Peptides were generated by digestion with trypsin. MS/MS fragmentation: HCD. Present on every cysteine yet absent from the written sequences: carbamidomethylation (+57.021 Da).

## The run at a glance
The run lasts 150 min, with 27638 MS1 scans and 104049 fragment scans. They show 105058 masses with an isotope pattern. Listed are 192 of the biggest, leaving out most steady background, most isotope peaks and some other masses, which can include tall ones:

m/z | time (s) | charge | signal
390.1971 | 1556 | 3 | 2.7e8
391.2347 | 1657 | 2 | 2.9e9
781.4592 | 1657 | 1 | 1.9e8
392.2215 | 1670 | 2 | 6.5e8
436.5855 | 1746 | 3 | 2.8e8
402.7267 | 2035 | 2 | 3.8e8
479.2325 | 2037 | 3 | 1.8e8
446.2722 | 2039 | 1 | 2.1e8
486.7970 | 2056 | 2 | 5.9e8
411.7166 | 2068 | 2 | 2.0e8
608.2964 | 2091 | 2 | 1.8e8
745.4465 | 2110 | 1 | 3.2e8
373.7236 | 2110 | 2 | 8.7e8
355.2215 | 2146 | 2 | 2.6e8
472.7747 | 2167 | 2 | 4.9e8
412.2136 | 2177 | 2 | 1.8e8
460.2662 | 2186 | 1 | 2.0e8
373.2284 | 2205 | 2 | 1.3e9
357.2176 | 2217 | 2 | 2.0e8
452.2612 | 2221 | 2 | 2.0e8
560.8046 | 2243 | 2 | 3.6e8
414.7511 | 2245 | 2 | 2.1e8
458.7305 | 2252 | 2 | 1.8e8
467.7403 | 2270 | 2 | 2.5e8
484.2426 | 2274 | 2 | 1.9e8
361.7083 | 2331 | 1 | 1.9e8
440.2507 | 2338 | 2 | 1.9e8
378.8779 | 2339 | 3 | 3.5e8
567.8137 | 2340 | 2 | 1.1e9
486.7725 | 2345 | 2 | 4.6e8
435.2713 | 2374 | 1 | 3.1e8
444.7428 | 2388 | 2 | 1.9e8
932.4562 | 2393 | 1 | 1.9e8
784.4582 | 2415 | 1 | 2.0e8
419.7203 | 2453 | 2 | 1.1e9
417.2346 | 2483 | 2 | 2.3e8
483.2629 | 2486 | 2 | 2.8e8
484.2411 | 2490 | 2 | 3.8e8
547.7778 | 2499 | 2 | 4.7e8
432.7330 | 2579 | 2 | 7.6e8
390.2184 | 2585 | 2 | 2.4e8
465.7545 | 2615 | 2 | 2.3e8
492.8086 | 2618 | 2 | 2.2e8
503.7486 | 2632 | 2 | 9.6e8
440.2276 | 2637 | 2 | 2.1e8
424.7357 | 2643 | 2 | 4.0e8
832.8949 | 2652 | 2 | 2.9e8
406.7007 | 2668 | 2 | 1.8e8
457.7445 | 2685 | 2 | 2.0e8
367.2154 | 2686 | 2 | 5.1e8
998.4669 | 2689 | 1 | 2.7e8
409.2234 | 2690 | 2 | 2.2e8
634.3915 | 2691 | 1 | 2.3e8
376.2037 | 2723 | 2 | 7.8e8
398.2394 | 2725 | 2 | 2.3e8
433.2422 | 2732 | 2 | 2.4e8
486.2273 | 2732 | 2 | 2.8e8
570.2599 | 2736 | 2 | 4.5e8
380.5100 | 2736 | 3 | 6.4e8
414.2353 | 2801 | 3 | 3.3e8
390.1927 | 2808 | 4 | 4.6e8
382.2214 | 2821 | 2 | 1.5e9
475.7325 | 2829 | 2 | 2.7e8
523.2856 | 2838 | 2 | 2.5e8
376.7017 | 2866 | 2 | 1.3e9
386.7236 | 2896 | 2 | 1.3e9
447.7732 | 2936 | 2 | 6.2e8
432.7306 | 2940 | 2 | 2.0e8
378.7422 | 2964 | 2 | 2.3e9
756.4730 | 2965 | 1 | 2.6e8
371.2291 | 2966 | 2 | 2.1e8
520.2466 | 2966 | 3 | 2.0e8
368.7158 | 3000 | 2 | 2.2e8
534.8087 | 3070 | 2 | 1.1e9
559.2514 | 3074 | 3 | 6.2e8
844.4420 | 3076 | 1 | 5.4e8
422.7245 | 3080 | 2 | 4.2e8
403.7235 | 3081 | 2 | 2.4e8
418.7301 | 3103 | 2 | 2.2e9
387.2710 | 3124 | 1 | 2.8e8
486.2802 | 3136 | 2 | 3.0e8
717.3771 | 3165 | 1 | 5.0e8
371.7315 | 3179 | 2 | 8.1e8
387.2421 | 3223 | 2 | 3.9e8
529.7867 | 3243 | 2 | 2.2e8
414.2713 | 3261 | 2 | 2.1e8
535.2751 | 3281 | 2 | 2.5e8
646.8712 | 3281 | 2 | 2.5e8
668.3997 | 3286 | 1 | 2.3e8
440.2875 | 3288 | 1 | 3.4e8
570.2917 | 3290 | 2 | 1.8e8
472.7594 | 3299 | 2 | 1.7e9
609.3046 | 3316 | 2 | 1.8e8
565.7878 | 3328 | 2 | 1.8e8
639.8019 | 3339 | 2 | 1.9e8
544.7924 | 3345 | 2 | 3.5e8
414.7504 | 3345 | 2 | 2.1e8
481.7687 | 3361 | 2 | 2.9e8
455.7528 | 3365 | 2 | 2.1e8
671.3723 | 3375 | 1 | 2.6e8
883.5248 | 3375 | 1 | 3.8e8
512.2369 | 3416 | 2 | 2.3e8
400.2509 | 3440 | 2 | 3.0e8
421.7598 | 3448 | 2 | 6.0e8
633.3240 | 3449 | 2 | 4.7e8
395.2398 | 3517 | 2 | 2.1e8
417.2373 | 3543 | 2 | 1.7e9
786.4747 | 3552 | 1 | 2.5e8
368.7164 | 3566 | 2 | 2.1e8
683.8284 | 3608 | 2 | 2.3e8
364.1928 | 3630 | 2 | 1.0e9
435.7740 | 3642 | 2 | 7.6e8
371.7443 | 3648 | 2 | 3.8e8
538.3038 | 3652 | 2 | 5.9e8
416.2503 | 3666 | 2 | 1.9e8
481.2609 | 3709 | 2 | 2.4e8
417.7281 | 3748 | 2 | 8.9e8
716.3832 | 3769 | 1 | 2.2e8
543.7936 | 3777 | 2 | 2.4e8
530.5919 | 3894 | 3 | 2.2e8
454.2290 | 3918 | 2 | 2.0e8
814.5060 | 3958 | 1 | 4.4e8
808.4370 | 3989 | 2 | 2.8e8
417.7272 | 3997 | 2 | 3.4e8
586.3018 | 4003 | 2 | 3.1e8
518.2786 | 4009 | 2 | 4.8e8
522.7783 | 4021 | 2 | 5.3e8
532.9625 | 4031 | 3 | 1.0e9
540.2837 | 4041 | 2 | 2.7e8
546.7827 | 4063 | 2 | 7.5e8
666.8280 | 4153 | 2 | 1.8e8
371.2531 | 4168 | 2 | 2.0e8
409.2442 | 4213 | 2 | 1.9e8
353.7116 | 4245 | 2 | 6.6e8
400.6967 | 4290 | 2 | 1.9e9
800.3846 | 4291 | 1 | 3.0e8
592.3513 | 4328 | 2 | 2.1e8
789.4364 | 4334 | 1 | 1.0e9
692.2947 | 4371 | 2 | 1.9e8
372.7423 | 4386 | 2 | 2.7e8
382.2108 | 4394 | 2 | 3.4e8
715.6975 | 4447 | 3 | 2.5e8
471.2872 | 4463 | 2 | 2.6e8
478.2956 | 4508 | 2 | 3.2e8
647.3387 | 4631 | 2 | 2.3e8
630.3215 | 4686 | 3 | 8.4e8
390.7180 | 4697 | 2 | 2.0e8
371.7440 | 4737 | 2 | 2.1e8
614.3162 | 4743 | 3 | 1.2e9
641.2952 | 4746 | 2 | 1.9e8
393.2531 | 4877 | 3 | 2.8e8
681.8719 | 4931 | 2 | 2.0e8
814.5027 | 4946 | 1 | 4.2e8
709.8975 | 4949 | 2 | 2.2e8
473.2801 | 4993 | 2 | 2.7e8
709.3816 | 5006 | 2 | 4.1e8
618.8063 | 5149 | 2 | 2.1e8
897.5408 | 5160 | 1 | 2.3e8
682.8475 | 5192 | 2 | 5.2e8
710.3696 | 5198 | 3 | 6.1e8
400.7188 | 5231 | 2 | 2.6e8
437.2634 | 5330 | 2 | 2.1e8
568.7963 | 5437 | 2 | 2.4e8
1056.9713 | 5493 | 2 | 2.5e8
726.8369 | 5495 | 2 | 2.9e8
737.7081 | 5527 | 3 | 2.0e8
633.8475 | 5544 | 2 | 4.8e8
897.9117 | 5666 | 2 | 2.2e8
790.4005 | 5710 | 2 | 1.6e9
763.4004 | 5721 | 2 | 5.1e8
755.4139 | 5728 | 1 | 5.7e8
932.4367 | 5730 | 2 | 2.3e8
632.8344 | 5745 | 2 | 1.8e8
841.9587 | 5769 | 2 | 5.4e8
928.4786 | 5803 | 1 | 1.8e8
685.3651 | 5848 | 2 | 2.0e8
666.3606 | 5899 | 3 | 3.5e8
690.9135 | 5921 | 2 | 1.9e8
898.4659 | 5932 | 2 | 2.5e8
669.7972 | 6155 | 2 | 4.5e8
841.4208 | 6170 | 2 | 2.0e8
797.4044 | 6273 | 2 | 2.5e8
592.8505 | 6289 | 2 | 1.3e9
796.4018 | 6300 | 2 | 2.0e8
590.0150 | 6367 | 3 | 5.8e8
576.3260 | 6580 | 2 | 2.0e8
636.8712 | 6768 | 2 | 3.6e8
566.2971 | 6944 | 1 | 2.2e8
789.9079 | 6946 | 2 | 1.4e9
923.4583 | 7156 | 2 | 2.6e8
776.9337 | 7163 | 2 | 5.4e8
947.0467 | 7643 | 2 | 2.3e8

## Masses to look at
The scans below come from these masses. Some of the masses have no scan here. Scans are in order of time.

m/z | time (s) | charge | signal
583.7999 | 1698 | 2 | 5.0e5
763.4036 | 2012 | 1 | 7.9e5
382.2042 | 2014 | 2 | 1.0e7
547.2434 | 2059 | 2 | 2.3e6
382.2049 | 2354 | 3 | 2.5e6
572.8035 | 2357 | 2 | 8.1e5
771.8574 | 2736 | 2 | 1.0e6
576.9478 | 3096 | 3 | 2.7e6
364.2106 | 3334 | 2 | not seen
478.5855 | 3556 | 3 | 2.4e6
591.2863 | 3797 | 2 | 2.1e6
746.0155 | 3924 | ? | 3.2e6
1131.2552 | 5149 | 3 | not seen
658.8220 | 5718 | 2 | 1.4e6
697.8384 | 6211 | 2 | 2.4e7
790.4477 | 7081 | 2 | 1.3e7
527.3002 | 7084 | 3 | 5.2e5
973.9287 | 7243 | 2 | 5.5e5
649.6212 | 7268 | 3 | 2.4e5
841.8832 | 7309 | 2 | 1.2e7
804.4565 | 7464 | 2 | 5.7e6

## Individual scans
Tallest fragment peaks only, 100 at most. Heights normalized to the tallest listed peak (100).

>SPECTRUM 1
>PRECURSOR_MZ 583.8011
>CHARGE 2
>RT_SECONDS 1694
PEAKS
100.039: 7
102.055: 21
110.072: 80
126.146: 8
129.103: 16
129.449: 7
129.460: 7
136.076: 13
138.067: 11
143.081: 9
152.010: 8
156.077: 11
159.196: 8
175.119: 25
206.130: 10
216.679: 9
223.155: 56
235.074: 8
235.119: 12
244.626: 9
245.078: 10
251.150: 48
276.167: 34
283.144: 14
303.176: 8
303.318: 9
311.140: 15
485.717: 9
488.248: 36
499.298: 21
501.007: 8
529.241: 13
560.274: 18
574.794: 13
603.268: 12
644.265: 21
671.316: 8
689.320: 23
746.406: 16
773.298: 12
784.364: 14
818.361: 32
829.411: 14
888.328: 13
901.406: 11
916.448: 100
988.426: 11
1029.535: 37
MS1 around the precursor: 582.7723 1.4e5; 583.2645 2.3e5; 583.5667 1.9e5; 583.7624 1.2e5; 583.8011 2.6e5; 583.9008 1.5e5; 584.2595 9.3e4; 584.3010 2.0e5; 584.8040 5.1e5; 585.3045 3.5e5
Peak identities:
* 175.119 = y1
* 499.298 = y4
* 829.411 = y7
* 916.448 = y8
* 1029.535 = y9
* 251.150 = b2
* 223.155 = a2
* 574.794 = p-H2O^2+
* 102.055 = Imm-E
* 110.072 = Imm-H
Putative IDs:
1. HLSSNEPQVR, probability 0.99

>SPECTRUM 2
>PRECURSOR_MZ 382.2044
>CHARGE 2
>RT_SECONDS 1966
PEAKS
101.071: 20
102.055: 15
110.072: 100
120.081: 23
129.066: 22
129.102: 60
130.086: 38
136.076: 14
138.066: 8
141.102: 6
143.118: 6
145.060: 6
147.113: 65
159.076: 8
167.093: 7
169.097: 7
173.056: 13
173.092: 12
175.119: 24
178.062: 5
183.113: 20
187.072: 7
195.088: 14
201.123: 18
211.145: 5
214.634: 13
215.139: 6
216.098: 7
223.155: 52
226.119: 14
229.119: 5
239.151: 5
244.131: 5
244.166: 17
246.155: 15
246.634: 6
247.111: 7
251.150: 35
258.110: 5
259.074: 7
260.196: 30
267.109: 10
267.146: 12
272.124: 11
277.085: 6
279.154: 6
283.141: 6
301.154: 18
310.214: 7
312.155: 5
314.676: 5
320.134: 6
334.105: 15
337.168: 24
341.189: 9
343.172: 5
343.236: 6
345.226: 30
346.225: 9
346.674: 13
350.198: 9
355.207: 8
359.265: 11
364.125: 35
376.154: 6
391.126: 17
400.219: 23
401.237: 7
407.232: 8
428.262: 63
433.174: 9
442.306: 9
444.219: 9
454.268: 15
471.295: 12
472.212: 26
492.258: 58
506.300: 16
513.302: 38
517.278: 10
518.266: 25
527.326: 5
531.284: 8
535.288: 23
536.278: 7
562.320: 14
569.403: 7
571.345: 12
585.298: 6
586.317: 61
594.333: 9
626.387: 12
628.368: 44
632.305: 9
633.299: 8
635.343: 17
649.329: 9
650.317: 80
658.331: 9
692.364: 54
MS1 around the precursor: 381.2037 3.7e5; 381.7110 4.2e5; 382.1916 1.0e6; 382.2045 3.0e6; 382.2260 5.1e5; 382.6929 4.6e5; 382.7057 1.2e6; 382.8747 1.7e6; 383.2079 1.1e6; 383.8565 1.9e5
Peak identities:
* 147.113 = y1
* 260.196 = y2
* 359.265 = y3
* 506.300 = y4
* 635.343 = y5
* 692.364 = y6
* 129.066 = b2
* 258.110 = b3
* 129.102 = y1-H2O
* 130.086 = y1-NH3
* 442.306 = y4-CH4SO
* 571.345 = y5-CH4SO
* 628.368 = y6-CH4SO
* 101.071 = a2
* 102.055 = Imm-E
Putative IDs:
1. AGEM[Oxidation]VLK, probability 0.99
Probable co-eluting peptide: GREEISQSIK (3+), giving b3 343.172, b4 472.212, y5 562.320, b5 585.298

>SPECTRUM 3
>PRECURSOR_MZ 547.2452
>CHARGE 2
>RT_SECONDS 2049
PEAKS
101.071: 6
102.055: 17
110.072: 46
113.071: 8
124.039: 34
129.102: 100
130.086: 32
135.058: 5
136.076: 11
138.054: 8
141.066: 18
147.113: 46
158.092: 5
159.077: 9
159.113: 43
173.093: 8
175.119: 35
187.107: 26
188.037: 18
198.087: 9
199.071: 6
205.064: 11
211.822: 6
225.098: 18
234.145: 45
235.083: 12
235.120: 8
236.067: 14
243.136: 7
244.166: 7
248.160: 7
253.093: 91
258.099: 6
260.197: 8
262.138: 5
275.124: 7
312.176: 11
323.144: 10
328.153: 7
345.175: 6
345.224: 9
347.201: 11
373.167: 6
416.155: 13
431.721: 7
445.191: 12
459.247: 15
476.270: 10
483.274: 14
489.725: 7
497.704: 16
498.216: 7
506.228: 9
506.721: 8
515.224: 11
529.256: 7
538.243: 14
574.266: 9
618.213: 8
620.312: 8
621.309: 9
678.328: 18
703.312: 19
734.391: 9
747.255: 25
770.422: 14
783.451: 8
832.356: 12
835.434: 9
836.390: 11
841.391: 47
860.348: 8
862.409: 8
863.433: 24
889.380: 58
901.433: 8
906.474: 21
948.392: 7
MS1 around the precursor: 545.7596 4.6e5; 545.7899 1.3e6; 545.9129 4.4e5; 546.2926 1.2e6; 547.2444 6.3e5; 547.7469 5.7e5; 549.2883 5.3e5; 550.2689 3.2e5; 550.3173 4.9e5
Peak identities:
* 147.113 = y1
* 234.145 = y2
* 476.270 = y4
* 678.328 = y6
* 841.391 = y7
* 489.725 = y8^2+
* 253.093 = b2
* 416.155 = b3
* 618.213 = b5
* 747.255 = b6
* 129.102 = y1-H2O
* 130.086 = y1-NH3
* 459.247 = y4-NH3
* 574.266 = y5-NH3
* 235.083 = b2-H2O
* 225.098 = a2
* 445.191 = internal SDEI
* 102.055 = Imm-E
* 110.072 = Imm-H
* 136.076 = Imm-Y
Putative IDs:
1. DHYSDEISK, probability 0.99

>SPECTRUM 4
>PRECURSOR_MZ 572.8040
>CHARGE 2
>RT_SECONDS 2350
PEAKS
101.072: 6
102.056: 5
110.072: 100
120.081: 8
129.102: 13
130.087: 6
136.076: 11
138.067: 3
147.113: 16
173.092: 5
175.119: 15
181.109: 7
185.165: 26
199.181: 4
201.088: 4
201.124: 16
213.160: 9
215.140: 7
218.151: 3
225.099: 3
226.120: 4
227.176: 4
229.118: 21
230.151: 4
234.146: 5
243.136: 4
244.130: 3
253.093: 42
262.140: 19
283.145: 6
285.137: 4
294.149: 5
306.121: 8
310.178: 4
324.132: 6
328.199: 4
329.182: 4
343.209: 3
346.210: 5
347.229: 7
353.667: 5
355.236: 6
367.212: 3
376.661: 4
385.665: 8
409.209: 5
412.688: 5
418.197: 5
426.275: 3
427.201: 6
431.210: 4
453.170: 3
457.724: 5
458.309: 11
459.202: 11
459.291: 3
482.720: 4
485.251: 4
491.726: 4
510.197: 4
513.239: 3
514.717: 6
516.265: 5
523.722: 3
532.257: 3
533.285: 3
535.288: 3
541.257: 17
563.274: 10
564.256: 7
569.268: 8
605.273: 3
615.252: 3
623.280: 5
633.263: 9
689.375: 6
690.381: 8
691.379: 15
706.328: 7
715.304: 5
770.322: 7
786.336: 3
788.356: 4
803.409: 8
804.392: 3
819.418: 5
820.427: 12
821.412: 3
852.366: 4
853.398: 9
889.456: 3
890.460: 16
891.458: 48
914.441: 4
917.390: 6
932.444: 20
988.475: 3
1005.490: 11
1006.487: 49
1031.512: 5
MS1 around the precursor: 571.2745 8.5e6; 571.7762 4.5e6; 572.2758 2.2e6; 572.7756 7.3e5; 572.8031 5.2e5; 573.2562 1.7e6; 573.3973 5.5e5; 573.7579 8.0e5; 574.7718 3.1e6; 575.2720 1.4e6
Peak identities:
* 147.113 = y1
* 310.178 = y2
* 689.375 = y5
* 803.409 = y7
* 932.444 = y8
* 1031.512 = y9
* 516.265 = y9^2+
* 213.160 = b2
* 129.102 = y1-H2O
* 130.087 = y1-NH3
* 914.441 = y8-H2O
* 457.724 = y8-H2O^2+
* 409.209 = b8-H2O^2+
* 185.165 = a2
* 306.121 = internal GHE-H2O
* 324.132 = internal GHE
* 102.056 = Imm-E
* 110.072 = Imm-H
* 136.076 = Imm-Y
Putative IDs:
1. IVEGGHEIYK, probability 0.99

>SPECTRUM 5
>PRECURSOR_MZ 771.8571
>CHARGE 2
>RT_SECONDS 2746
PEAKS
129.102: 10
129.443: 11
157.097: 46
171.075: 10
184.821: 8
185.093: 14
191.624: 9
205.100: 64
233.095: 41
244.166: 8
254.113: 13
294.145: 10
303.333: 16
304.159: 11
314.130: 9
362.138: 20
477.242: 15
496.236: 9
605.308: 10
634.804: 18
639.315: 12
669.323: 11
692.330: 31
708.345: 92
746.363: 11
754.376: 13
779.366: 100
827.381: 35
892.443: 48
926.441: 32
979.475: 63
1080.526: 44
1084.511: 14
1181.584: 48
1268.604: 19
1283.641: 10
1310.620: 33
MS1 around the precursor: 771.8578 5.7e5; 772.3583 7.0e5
Peak identities:
* 477.242 = y4
* 605.308 = y5
* 692.330 = y6
* 779.366 = y7
* 892.443 = y8
* 979.475 = y9
* 1080.526 = y10
* 1181.584 = y11
* 1310.620 = y12
* 233.095 = b2
* 362.138 = b3
* 205.100 = a2
Putative IDs:
1. TMETTSLSSQTNSR, probability 0.99

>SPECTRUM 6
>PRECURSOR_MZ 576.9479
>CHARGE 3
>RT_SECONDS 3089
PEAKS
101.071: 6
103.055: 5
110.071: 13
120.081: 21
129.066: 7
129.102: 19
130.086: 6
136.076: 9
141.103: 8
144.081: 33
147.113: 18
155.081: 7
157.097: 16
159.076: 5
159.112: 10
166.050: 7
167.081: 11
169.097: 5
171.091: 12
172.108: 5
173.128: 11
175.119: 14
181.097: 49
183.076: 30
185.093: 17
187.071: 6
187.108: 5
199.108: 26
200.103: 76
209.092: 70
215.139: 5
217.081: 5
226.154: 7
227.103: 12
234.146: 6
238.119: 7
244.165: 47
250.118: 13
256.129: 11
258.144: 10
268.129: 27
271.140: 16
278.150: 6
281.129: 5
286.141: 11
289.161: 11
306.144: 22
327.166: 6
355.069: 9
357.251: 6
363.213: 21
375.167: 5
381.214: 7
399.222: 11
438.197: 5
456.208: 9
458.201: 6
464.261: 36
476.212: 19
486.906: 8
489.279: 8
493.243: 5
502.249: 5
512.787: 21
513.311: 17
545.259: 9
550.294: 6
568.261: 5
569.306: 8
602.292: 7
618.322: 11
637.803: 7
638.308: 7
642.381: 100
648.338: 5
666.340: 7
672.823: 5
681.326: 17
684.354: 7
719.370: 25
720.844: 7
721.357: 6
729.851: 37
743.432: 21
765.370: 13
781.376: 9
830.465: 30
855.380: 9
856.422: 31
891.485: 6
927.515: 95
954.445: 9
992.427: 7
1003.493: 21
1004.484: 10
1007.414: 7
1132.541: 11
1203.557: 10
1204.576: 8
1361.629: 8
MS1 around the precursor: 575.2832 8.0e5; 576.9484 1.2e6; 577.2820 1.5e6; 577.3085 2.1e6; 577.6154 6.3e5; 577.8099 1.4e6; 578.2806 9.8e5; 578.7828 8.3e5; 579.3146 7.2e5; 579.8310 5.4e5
Peak identities:
* 175.119 = y1
* 489.279 = y4
* 618.322 = y5
* 719.370 = y6
* 856.422 = y7
* 1003.493 = y8
* 502.249 = y8^2+
* 1132.541 = y9
* 1203.557 = y10
* 602.292 = y10^2+
* 637.803 = y11^2+
* 1361.629 = y12
* 681.326 = y12^2+
* 729.851 = y13^2+
* 486.906 = y13^3+
* 765.370 = y14^2+
* 200.103 = b2
* 271.140 = b3
* 493.243 = y8-H2O^2+
* 672.823 = y12-NH3^2+
* 720.844 = y13-H2O^2+
* 183.076 = b2-NH3
* 438.197 = b5-NH3
* 172.108 = a2
* 238.119 = internal APS-H2O
* 256.129 = internal APS
* 327.166 = internal APSA
* 456.208 = internal PSAAE
* 101.071 = Imm-Q
* 110.071 = Imm-H
* 120.081 = Imm-F
* 638.308 = y11^2+ M+1
Putative IDs:
1. AQAPSAAEFHTESVQR, probability 0.99

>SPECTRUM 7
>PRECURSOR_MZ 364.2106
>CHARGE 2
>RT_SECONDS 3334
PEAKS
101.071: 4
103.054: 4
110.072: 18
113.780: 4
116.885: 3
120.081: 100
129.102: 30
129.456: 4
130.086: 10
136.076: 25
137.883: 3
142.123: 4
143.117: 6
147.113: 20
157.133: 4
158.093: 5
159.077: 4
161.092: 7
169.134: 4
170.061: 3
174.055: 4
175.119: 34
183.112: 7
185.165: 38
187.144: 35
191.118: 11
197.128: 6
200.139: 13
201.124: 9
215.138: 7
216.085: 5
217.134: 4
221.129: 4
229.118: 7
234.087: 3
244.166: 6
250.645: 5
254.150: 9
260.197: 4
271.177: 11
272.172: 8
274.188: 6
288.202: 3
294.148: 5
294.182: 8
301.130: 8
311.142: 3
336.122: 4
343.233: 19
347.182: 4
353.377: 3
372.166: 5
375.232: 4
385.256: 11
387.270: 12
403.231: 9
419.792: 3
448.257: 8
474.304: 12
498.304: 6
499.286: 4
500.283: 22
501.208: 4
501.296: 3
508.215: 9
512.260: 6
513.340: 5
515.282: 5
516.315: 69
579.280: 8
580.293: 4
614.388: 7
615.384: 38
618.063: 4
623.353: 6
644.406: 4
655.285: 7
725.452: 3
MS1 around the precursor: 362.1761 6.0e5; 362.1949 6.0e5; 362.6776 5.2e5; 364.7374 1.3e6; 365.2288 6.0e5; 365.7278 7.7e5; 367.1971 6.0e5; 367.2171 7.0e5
Peak identities: nothing assigned
Putative IDs: unassigned

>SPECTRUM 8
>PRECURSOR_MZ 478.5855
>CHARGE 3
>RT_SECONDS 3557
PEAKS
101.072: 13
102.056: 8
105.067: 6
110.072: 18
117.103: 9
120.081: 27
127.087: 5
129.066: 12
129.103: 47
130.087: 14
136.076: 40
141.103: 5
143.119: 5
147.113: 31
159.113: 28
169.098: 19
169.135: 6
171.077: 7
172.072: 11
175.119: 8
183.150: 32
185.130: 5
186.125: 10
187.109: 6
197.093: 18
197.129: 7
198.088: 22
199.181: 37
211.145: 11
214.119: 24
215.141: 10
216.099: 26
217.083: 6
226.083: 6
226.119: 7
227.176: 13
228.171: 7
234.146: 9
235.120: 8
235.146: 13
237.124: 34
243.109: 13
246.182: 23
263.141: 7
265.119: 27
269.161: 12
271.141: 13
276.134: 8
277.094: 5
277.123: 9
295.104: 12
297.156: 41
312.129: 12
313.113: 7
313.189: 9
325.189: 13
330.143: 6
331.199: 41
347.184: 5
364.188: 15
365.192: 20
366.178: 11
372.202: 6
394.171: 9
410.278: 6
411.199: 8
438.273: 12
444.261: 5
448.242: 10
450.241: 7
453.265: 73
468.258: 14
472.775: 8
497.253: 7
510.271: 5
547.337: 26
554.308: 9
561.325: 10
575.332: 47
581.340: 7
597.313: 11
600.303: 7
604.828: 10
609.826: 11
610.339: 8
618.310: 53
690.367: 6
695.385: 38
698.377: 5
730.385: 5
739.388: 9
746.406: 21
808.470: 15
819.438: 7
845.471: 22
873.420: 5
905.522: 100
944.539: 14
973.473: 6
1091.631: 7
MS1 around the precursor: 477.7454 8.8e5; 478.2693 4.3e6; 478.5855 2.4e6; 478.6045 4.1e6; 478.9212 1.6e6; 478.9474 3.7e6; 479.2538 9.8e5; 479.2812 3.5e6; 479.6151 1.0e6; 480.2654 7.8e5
Peak identities:
* 147.113 = y1
* 246.182 = y2
* 448.242 = y4
* 561.325 = y5
* 690.367 = y6
* 609.826 = y10^2+
* 216.099 = b2
* 372.202 = b3
* 597.313 = b5
* 873.420 = b7
* 129.103 = y1-H2O
* 130.087 = y1-NH3
* 228.171 = y2-H2O
* 819.438 = y7-H2O
* 198.088 = b2-H2O
* 101.072 = Imm-Q
* 102.056 = Imm-E
* 120.081 = Imm-F
Putative IDs:
1. SQRPQFELSDVK, probability 0.90

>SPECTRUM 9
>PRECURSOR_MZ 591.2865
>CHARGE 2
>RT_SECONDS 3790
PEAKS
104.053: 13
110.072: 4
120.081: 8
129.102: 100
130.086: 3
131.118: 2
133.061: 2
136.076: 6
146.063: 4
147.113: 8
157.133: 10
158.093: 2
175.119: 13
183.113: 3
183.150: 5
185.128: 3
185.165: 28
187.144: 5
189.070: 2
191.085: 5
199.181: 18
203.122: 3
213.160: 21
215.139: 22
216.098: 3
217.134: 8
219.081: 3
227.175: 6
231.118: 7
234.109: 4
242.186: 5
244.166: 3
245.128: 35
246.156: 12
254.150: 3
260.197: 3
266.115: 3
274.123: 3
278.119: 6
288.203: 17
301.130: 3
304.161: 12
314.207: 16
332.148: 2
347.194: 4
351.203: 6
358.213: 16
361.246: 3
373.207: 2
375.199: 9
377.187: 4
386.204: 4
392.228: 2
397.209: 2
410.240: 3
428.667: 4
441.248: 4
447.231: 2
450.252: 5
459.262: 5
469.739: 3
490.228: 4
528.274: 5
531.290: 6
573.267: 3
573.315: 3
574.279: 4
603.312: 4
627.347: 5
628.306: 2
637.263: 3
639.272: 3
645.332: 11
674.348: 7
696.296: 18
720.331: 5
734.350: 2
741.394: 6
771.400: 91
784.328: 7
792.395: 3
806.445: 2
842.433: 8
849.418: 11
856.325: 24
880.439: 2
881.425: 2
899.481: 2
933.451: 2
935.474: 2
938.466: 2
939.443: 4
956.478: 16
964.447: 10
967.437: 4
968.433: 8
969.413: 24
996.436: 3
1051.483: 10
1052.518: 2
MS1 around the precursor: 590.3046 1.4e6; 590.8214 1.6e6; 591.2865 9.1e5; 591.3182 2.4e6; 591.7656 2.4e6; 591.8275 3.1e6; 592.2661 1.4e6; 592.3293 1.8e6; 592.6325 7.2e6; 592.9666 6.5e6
Peak identities:
* 175.119 = y1
* 304.161 = y2
* 639.272 = y5
* 696.296 = y6
* 856.325 = y7
* 428.667 = y7^2+
* 969.413 = y8
* 213.160 = b2
* 158.093 = y1-NH3
* 185.165 = a2
* 136.076 = Imm-Y
Putative IDs:
1. LVICGGYDER, probability 0.99

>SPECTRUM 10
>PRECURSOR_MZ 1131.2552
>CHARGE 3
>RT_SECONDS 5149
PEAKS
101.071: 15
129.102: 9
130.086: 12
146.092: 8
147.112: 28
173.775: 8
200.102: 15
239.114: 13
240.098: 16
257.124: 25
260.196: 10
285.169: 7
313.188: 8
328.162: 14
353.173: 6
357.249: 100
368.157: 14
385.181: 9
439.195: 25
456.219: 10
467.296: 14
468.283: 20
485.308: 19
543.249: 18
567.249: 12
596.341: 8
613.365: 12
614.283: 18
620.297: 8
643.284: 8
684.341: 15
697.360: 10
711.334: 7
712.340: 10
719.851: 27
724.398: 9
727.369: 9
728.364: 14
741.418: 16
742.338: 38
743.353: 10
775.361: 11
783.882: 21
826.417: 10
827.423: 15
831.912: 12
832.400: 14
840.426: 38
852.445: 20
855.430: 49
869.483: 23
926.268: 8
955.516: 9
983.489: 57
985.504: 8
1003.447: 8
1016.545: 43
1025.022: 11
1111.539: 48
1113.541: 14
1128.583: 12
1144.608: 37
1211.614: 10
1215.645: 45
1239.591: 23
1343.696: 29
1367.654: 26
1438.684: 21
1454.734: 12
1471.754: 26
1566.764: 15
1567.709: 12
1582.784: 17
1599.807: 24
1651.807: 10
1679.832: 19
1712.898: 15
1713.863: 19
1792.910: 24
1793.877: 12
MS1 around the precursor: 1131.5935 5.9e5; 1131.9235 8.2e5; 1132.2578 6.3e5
Peak identities:
* 147.112 = y1
* 260.196 = y2
* 357.249 = y3
* 485.308 = y4
* 613.365 = y5
* 741.418 = y6
* 869.483 = y7
* 1016.545 = y8
* 1144.608 = y9
* 1215.645 = y10
* 1343.696 = y11
* 1471.754 = y12
* 1599.807 = y13
* 1712.898 = y14
* 285.169 = b2
* 543.249 = b4
* 614.283 = b5
* 742.338 = b6
* 855.430 = b7
* 983.489 = b8
* 1111.539 = b9
* 1239.591 = b10
* 620.297 = b10^2+
* 1367.654 = b11
* 684.341 = b11^2+
* 1438.684 = b12
* 719.851 = b12^2+
* 1566.764 = b13
* 783.882 = b13^2+
* 1679.832 = b14
* 840.426 = b14^2+
* 1792.910 = b15
* 1025.022 = b17^2+
* 129.102 = y1-H2O
* 130.086 = y1-NH3
* 467.296 = y4-H2O
* 468.283 = y4-NH3
* 596.341 = y5-NH3
* 724.398 = y6-NH3
* 852.445 = y7-NH3
* 1454.734 = y12-NH3
* 1582.784 = y13-NH3
* 711.334 = b12-NH3^2+
* 775.361 = b13-NH3^2+
* 831.912 = b14-NH3^2+
* 200.102 = internal AQ
* 257.124 = internal QQ
* 313.188 = internal AQL
* 328.162 = internal QQA
* 385.181 = internal QQQ
* 456.219 = internal QQQA
* 101.071 = Imm-Q
Putative IDs:
1. RQEEAQLQQQQAQLLQQQAQFQQQQPLK, probability 0.99

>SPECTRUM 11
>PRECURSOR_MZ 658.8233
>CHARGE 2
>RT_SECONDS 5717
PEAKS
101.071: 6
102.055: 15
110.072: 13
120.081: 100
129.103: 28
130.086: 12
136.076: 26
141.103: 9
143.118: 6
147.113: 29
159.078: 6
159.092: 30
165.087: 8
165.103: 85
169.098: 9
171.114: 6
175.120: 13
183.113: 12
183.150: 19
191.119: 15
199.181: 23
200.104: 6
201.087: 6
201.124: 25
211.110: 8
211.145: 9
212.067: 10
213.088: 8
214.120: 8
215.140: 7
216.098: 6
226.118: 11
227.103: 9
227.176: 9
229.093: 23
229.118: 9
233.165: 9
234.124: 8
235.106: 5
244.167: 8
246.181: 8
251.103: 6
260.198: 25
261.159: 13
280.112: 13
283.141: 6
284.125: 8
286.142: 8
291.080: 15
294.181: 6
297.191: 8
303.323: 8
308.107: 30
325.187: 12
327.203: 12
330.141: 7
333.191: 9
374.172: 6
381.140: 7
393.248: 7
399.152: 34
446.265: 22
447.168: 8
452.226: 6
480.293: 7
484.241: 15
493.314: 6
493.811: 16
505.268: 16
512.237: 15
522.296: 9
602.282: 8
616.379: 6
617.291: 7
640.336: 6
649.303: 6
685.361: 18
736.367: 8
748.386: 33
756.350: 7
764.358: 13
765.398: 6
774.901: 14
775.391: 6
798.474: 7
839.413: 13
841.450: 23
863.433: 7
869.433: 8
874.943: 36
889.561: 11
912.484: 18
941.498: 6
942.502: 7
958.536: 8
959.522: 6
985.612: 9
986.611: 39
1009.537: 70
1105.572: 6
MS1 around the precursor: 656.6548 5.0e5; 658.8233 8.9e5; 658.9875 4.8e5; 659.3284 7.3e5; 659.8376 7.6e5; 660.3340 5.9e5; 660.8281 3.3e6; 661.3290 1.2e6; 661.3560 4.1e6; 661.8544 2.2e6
Peak identities:
* 147.113 = y1
* 246.181 = y2
* 393.248 = y3
* 522.296 = y4
* 685.361 = y5
* 841.450 = y7
* 912.484 = y8
* 1009.537 = y9
* 505.268 = y9^2+
* 308.107 = b2
* 129.103 = y1-H2O
* 130.086 = y1-NH3
* 280.112 = a2
* 226.118 = internal PAG
* 325.187 = internal PAGV
* 617.291 = internal PAGVYE
* 102.055 = Imm-E
* 120.081 = Imm-F
* 136.076 = Imm-Y
Putative IDs:
1. FCPAGVYEFVK, probability 0.99

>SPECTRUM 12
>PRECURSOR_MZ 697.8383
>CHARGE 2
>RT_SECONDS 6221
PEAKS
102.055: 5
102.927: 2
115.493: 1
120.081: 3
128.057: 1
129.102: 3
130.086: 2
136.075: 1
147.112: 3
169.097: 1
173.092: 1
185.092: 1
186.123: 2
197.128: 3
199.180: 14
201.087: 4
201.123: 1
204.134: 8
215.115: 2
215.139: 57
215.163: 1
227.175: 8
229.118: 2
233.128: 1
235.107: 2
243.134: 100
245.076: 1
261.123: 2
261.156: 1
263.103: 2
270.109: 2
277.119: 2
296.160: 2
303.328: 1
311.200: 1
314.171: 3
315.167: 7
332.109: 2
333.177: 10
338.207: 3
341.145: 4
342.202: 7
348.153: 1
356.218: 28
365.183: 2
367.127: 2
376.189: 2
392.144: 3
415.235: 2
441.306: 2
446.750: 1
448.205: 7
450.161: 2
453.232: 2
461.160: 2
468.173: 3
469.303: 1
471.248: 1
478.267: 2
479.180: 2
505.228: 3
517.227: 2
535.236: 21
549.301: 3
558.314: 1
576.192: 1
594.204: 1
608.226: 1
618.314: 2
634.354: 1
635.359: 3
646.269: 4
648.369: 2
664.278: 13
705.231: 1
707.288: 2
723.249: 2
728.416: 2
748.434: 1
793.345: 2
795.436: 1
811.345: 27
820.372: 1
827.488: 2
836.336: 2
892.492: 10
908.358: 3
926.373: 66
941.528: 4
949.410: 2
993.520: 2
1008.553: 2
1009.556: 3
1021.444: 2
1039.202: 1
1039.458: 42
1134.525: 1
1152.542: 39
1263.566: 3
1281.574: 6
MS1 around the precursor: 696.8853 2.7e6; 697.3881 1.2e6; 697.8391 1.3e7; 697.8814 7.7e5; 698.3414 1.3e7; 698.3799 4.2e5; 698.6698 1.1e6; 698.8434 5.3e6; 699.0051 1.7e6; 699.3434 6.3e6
Peak identities:
* 147.112 = y1
* 204.134 = y2
* 333.177 = y3
* 448.205 = y4
* 535.236 = y5
* 664.278 = y6
* 811.345 = y7
* 926.373 = y8
* 1039.458 = y9
* 1152.542 = y10
* 1281.574 = y11
* 243.134 = b2
* 356.218 = b3
* 469.303 = b4
* 129.102 = y1-H2O
* 130.086 = y1-NH3
* 186.123 = y2-H2O
* 315.167 = y3-H2O
* 517.227 = y5-H2O
* 646.269 = y6-H2O
* 908.358 = y8-H2O
* 1021.444 = y9-H2O
* 1134.525 = y10-H2O
* 1263.566 = y11-H2O
* 338.207 = b3-H2O
* 215.139 = a2
* 441.306 = a4
* 199.180 = internal LL-CO
* 201.123 = internal LD-CO
* 227.175 = internal LL
* 229.118 = internal LD
* 235.107 = internal DF-CO
* 245.076 = internal DE
* 263.103 = internal DF
* 277.119 = internal FE
* 332.109 = internal ESD
* 342.202 = internal LLD
* 376.189 = internal LDF
* 392.144 = internal DFE
* 471.248 = internal ELLD
* 479.180 = internal DFES
* 505.228 = internal LDFE
* 102.055 = Imm-E
* 120.081 = Imm-F
Putative IDs:
1. LELLDFESDEGK, probability 0.99

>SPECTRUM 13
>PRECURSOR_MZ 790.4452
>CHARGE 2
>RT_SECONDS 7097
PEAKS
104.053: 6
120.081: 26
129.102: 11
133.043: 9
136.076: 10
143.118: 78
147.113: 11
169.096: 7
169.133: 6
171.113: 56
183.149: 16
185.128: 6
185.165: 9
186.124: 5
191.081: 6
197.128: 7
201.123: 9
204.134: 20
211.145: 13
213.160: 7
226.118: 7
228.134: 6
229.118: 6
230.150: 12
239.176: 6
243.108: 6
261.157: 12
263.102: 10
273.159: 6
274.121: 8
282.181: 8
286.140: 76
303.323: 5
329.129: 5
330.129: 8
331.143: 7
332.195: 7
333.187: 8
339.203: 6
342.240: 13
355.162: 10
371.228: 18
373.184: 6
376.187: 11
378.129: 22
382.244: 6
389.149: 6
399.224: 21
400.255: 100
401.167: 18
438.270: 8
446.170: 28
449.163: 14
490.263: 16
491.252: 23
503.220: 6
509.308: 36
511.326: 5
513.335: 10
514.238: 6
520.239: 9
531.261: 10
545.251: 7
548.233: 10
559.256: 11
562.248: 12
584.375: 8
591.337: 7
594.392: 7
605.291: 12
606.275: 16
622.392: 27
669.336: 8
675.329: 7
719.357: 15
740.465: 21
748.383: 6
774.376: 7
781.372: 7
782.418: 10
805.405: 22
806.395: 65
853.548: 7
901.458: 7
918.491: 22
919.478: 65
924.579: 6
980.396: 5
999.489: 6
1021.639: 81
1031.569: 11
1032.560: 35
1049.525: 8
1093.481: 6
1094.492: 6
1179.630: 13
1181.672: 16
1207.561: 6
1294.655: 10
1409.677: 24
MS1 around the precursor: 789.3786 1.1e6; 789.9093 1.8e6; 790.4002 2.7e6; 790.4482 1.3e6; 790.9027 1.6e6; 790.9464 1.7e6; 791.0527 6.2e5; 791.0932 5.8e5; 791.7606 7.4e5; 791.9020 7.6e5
Peak identities:
* 147.113 = y1
* 204.134 = y2
* 400.255 = y4
* 513.335 = y5
* 584.375 = y6
* 740.465 = y8
* 853.548 = y9
* 924.579 = y10
* 1021.639 = y11
* 511.326 = y11^2+
* 1181.672 = y12
* 591.337 = y12^2+
* 171.113 = b2
* 286.140 = b3
* 399.224 = b4
* 559.256 = b5
* 129.102 = y1-H2O
* 186.124 = y2-H2O
* 382.244 = y4-H2O
* 143.118 = a2
* 371.228 = a4
* 531.261 = a5
* 228.134 = internal GVA
* 282.181 = internal PAL
* 329.129 = internal CPA
* 339.203 = internal PALG
* 389.149 = internal DLC
* 438.270 = internal PALGV
* 509.308 = internal PALGVA
* 133.043 = Imm-C(cam)
Putative IDs:
1. GLDLCPALGVAIPVGK, probability 0.99

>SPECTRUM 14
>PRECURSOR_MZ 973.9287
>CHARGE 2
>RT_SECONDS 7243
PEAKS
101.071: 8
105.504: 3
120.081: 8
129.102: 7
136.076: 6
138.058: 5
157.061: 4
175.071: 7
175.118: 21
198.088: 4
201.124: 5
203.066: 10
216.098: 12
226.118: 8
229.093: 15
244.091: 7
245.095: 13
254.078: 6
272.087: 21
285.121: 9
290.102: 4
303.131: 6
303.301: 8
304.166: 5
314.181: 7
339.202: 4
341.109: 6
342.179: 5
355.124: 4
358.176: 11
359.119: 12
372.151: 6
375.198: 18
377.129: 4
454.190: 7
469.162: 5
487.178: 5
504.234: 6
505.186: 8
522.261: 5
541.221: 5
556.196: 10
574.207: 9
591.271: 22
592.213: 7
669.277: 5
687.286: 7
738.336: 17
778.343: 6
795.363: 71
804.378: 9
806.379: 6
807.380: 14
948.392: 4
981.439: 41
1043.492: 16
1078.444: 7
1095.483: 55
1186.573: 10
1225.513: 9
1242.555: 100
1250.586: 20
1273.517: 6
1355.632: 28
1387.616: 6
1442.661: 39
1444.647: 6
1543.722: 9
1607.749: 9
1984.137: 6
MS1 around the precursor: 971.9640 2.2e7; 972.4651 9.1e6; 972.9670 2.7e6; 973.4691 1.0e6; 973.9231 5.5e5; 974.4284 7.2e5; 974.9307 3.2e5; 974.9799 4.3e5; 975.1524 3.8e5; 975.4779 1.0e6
Peak identities:
* 175.118 = y1
* 304.166 = y2
* 375.198 = y3
* 504.234 = y4
* 591.271 = y5
* 738.336 = y6
* 795.363 = y7
* 981.439 = y8
* 1095.483 = y9
* 1242.555 = y10
* 1355.632 = y11
* 1442.661 = y12
* 203.066 = b2
* 290.102 = b3
* 377.129 = b4
* 505.186 = b5
* 592.213 = b6
* 358.176 = y3-NH3
* 778.343 = y7-NH3
* 1078.444 = y9-NH3
* 1225.513 = y10-NH3
* 272.087 = b3-H2O
* 359.119 = b4-H2O
* 487.178 = b5-H2O
* 574.207 = b6-H2O
* 687.286 = b7-H2O
* 948.392 = b9-H2O
* 175.071 = a2
* 198.088 = internal SQ-H2O
* 201.124 = internal SI
* 216.098 = internal SQ
* 285.121 = internal SSQ-H2O
* 303.131 = internal SSQ
* 101.071 = Imm-Q
* 120.081 = Imm-F
Putative IDs:
1. DSSSQSIFNWGFSEAER, probability 0.99

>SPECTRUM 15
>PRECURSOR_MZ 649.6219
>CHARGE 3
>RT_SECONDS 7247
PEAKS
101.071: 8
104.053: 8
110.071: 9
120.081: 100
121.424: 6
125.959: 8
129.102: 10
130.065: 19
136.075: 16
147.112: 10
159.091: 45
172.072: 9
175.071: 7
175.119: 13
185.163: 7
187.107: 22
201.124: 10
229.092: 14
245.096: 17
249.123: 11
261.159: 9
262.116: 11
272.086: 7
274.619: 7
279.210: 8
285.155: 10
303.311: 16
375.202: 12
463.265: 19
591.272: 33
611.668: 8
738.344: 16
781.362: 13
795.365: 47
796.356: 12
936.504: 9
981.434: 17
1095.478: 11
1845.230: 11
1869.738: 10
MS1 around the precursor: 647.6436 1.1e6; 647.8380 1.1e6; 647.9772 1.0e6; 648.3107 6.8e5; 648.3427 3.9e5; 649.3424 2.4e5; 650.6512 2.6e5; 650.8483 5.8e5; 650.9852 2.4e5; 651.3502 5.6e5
The same neutral mass as scan 14, in a different charge state and at about the same time. Shared peaks include scan 14's y1, y3, y5, y6, y7, y8 and y9.
Peak identities:
* 175.119 = y1
* 375.202 = y3
* 591.272 = y5
* 738.344 = y6
* 795.365 = y7
* 981.434 = y8
* 1095.478 = y9
* 272.086 = b3-H2O
* 175.071 = a2
* 201.124 = internal SI
* 261.159 = internal IF
* 262.116 = internal FN
* 101.071 = Imm-Q
* 120.081 = Imm-F
* 159.091 = Imm-W
Putative IDs:
1. DSSSQSIFNWGFSEAER, probability 0.90

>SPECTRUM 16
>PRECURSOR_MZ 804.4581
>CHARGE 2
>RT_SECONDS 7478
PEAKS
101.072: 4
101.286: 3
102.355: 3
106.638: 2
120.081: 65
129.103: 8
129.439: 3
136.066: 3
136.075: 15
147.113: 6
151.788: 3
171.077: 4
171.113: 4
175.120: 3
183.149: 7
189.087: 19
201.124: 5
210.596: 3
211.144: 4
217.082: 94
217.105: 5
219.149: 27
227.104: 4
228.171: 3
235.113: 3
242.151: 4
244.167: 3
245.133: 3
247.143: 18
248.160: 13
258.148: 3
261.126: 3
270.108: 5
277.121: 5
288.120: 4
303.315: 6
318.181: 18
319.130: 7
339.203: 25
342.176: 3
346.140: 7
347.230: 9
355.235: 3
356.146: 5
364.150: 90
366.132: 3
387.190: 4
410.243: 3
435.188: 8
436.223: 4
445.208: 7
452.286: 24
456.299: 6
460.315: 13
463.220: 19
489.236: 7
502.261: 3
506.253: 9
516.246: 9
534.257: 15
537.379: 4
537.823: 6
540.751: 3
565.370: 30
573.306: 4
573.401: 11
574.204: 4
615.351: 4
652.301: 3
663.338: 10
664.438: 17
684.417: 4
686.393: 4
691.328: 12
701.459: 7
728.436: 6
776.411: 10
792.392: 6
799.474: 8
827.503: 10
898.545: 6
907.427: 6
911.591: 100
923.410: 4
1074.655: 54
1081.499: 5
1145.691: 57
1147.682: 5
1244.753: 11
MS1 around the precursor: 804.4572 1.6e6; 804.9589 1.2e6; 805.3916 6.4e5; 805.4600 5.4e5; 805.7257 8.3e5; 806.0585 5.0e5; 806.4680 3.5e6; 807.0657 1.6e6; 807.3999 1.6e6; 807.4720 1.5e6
Peak identities:
* 147.113 = y1
* 248.160 = y2
* 347.230 = y3
* 460.315 = y4
* 573.401 = y5
* 701.459 = y6
* 911.591 = y8
* 456.299 = y8^2+
* 1074.655 = y9
* 537.823 = y9^2+
* 1145.691 = y10
* 1244.753 = y11
* 217.082 = b2
* 364.150 = b3
* 463.220 = b4
* 534.257 = b5
* 129.103 = y1-H2O
* 346.140 = b3-H2O
* 445.208 = b4-H2O
* 516.246 = b5-H2O
* 189.087 = a2
* 171.113 = internal VA
* 183.149 = internal PI-CO
* 201.124 = internal VT
* 211.144 = internal PI
* 219.149 = internal FV-CO
* 242.151 = internal IQ
* 247.143 = internal FV
* 261.126 = internal YP
* 277.121 = internal EF
* 318.181 = internal FVA
* 339.203 = internal PIQ
* 355.235 = internal IQL
* 452.286 = internal PIQL
* 565.370 = internal PIQLL
* 664.438 = internal PIQLLV
* 101.072 = Imm-Q
* 120.081 = Imm-F
* 136.075 = Imm-Y
Putative IDs:
1. SEFVAYPIQLLVTK, probability 0.99

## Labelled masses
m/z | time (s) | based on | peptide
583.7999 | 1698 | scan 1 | HLSSNEPQVR
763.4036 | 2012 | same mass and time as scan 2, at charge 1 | AGEM[Oxidation]VLK
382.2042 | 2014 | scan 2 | AGEM[Oxidation]VLK
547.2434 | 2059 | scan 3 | DHYSDEISK
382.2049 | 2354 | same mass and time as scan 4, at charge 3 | IVEGGHEIYK
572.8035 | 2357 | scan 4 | IVEGGHEIYK
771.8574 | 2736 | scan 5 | TMETTSLSSQTNSR
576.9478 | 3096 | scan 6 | AQAPSAAEFHTESVQR
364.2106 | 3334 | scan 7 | not assigned
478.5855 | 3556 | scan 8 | SQRPQFELSDVK
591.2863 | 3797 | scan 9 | LVICGGYDER
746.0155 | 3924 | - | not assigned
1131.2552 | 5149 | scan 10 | RQEEAQLQQQQAQLLQQQAQFQQQQPLK
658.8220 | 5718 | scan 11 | FCPAGVYEFVK
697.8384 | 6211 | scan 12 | LELLDFESDEGK
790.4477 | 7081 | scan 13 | GLDLCPALGVAIPVGK
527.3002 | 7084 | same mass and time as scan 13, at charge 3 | GLDLCPALGVAIPVGK
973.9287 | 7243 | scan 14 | DSSSQSIFNWGFSEAER
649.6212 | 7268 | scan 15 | DSSSQSIFNWGFSEAER
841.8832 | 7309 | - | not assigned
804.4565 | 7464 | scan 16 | SEFVAYPIQLLVTK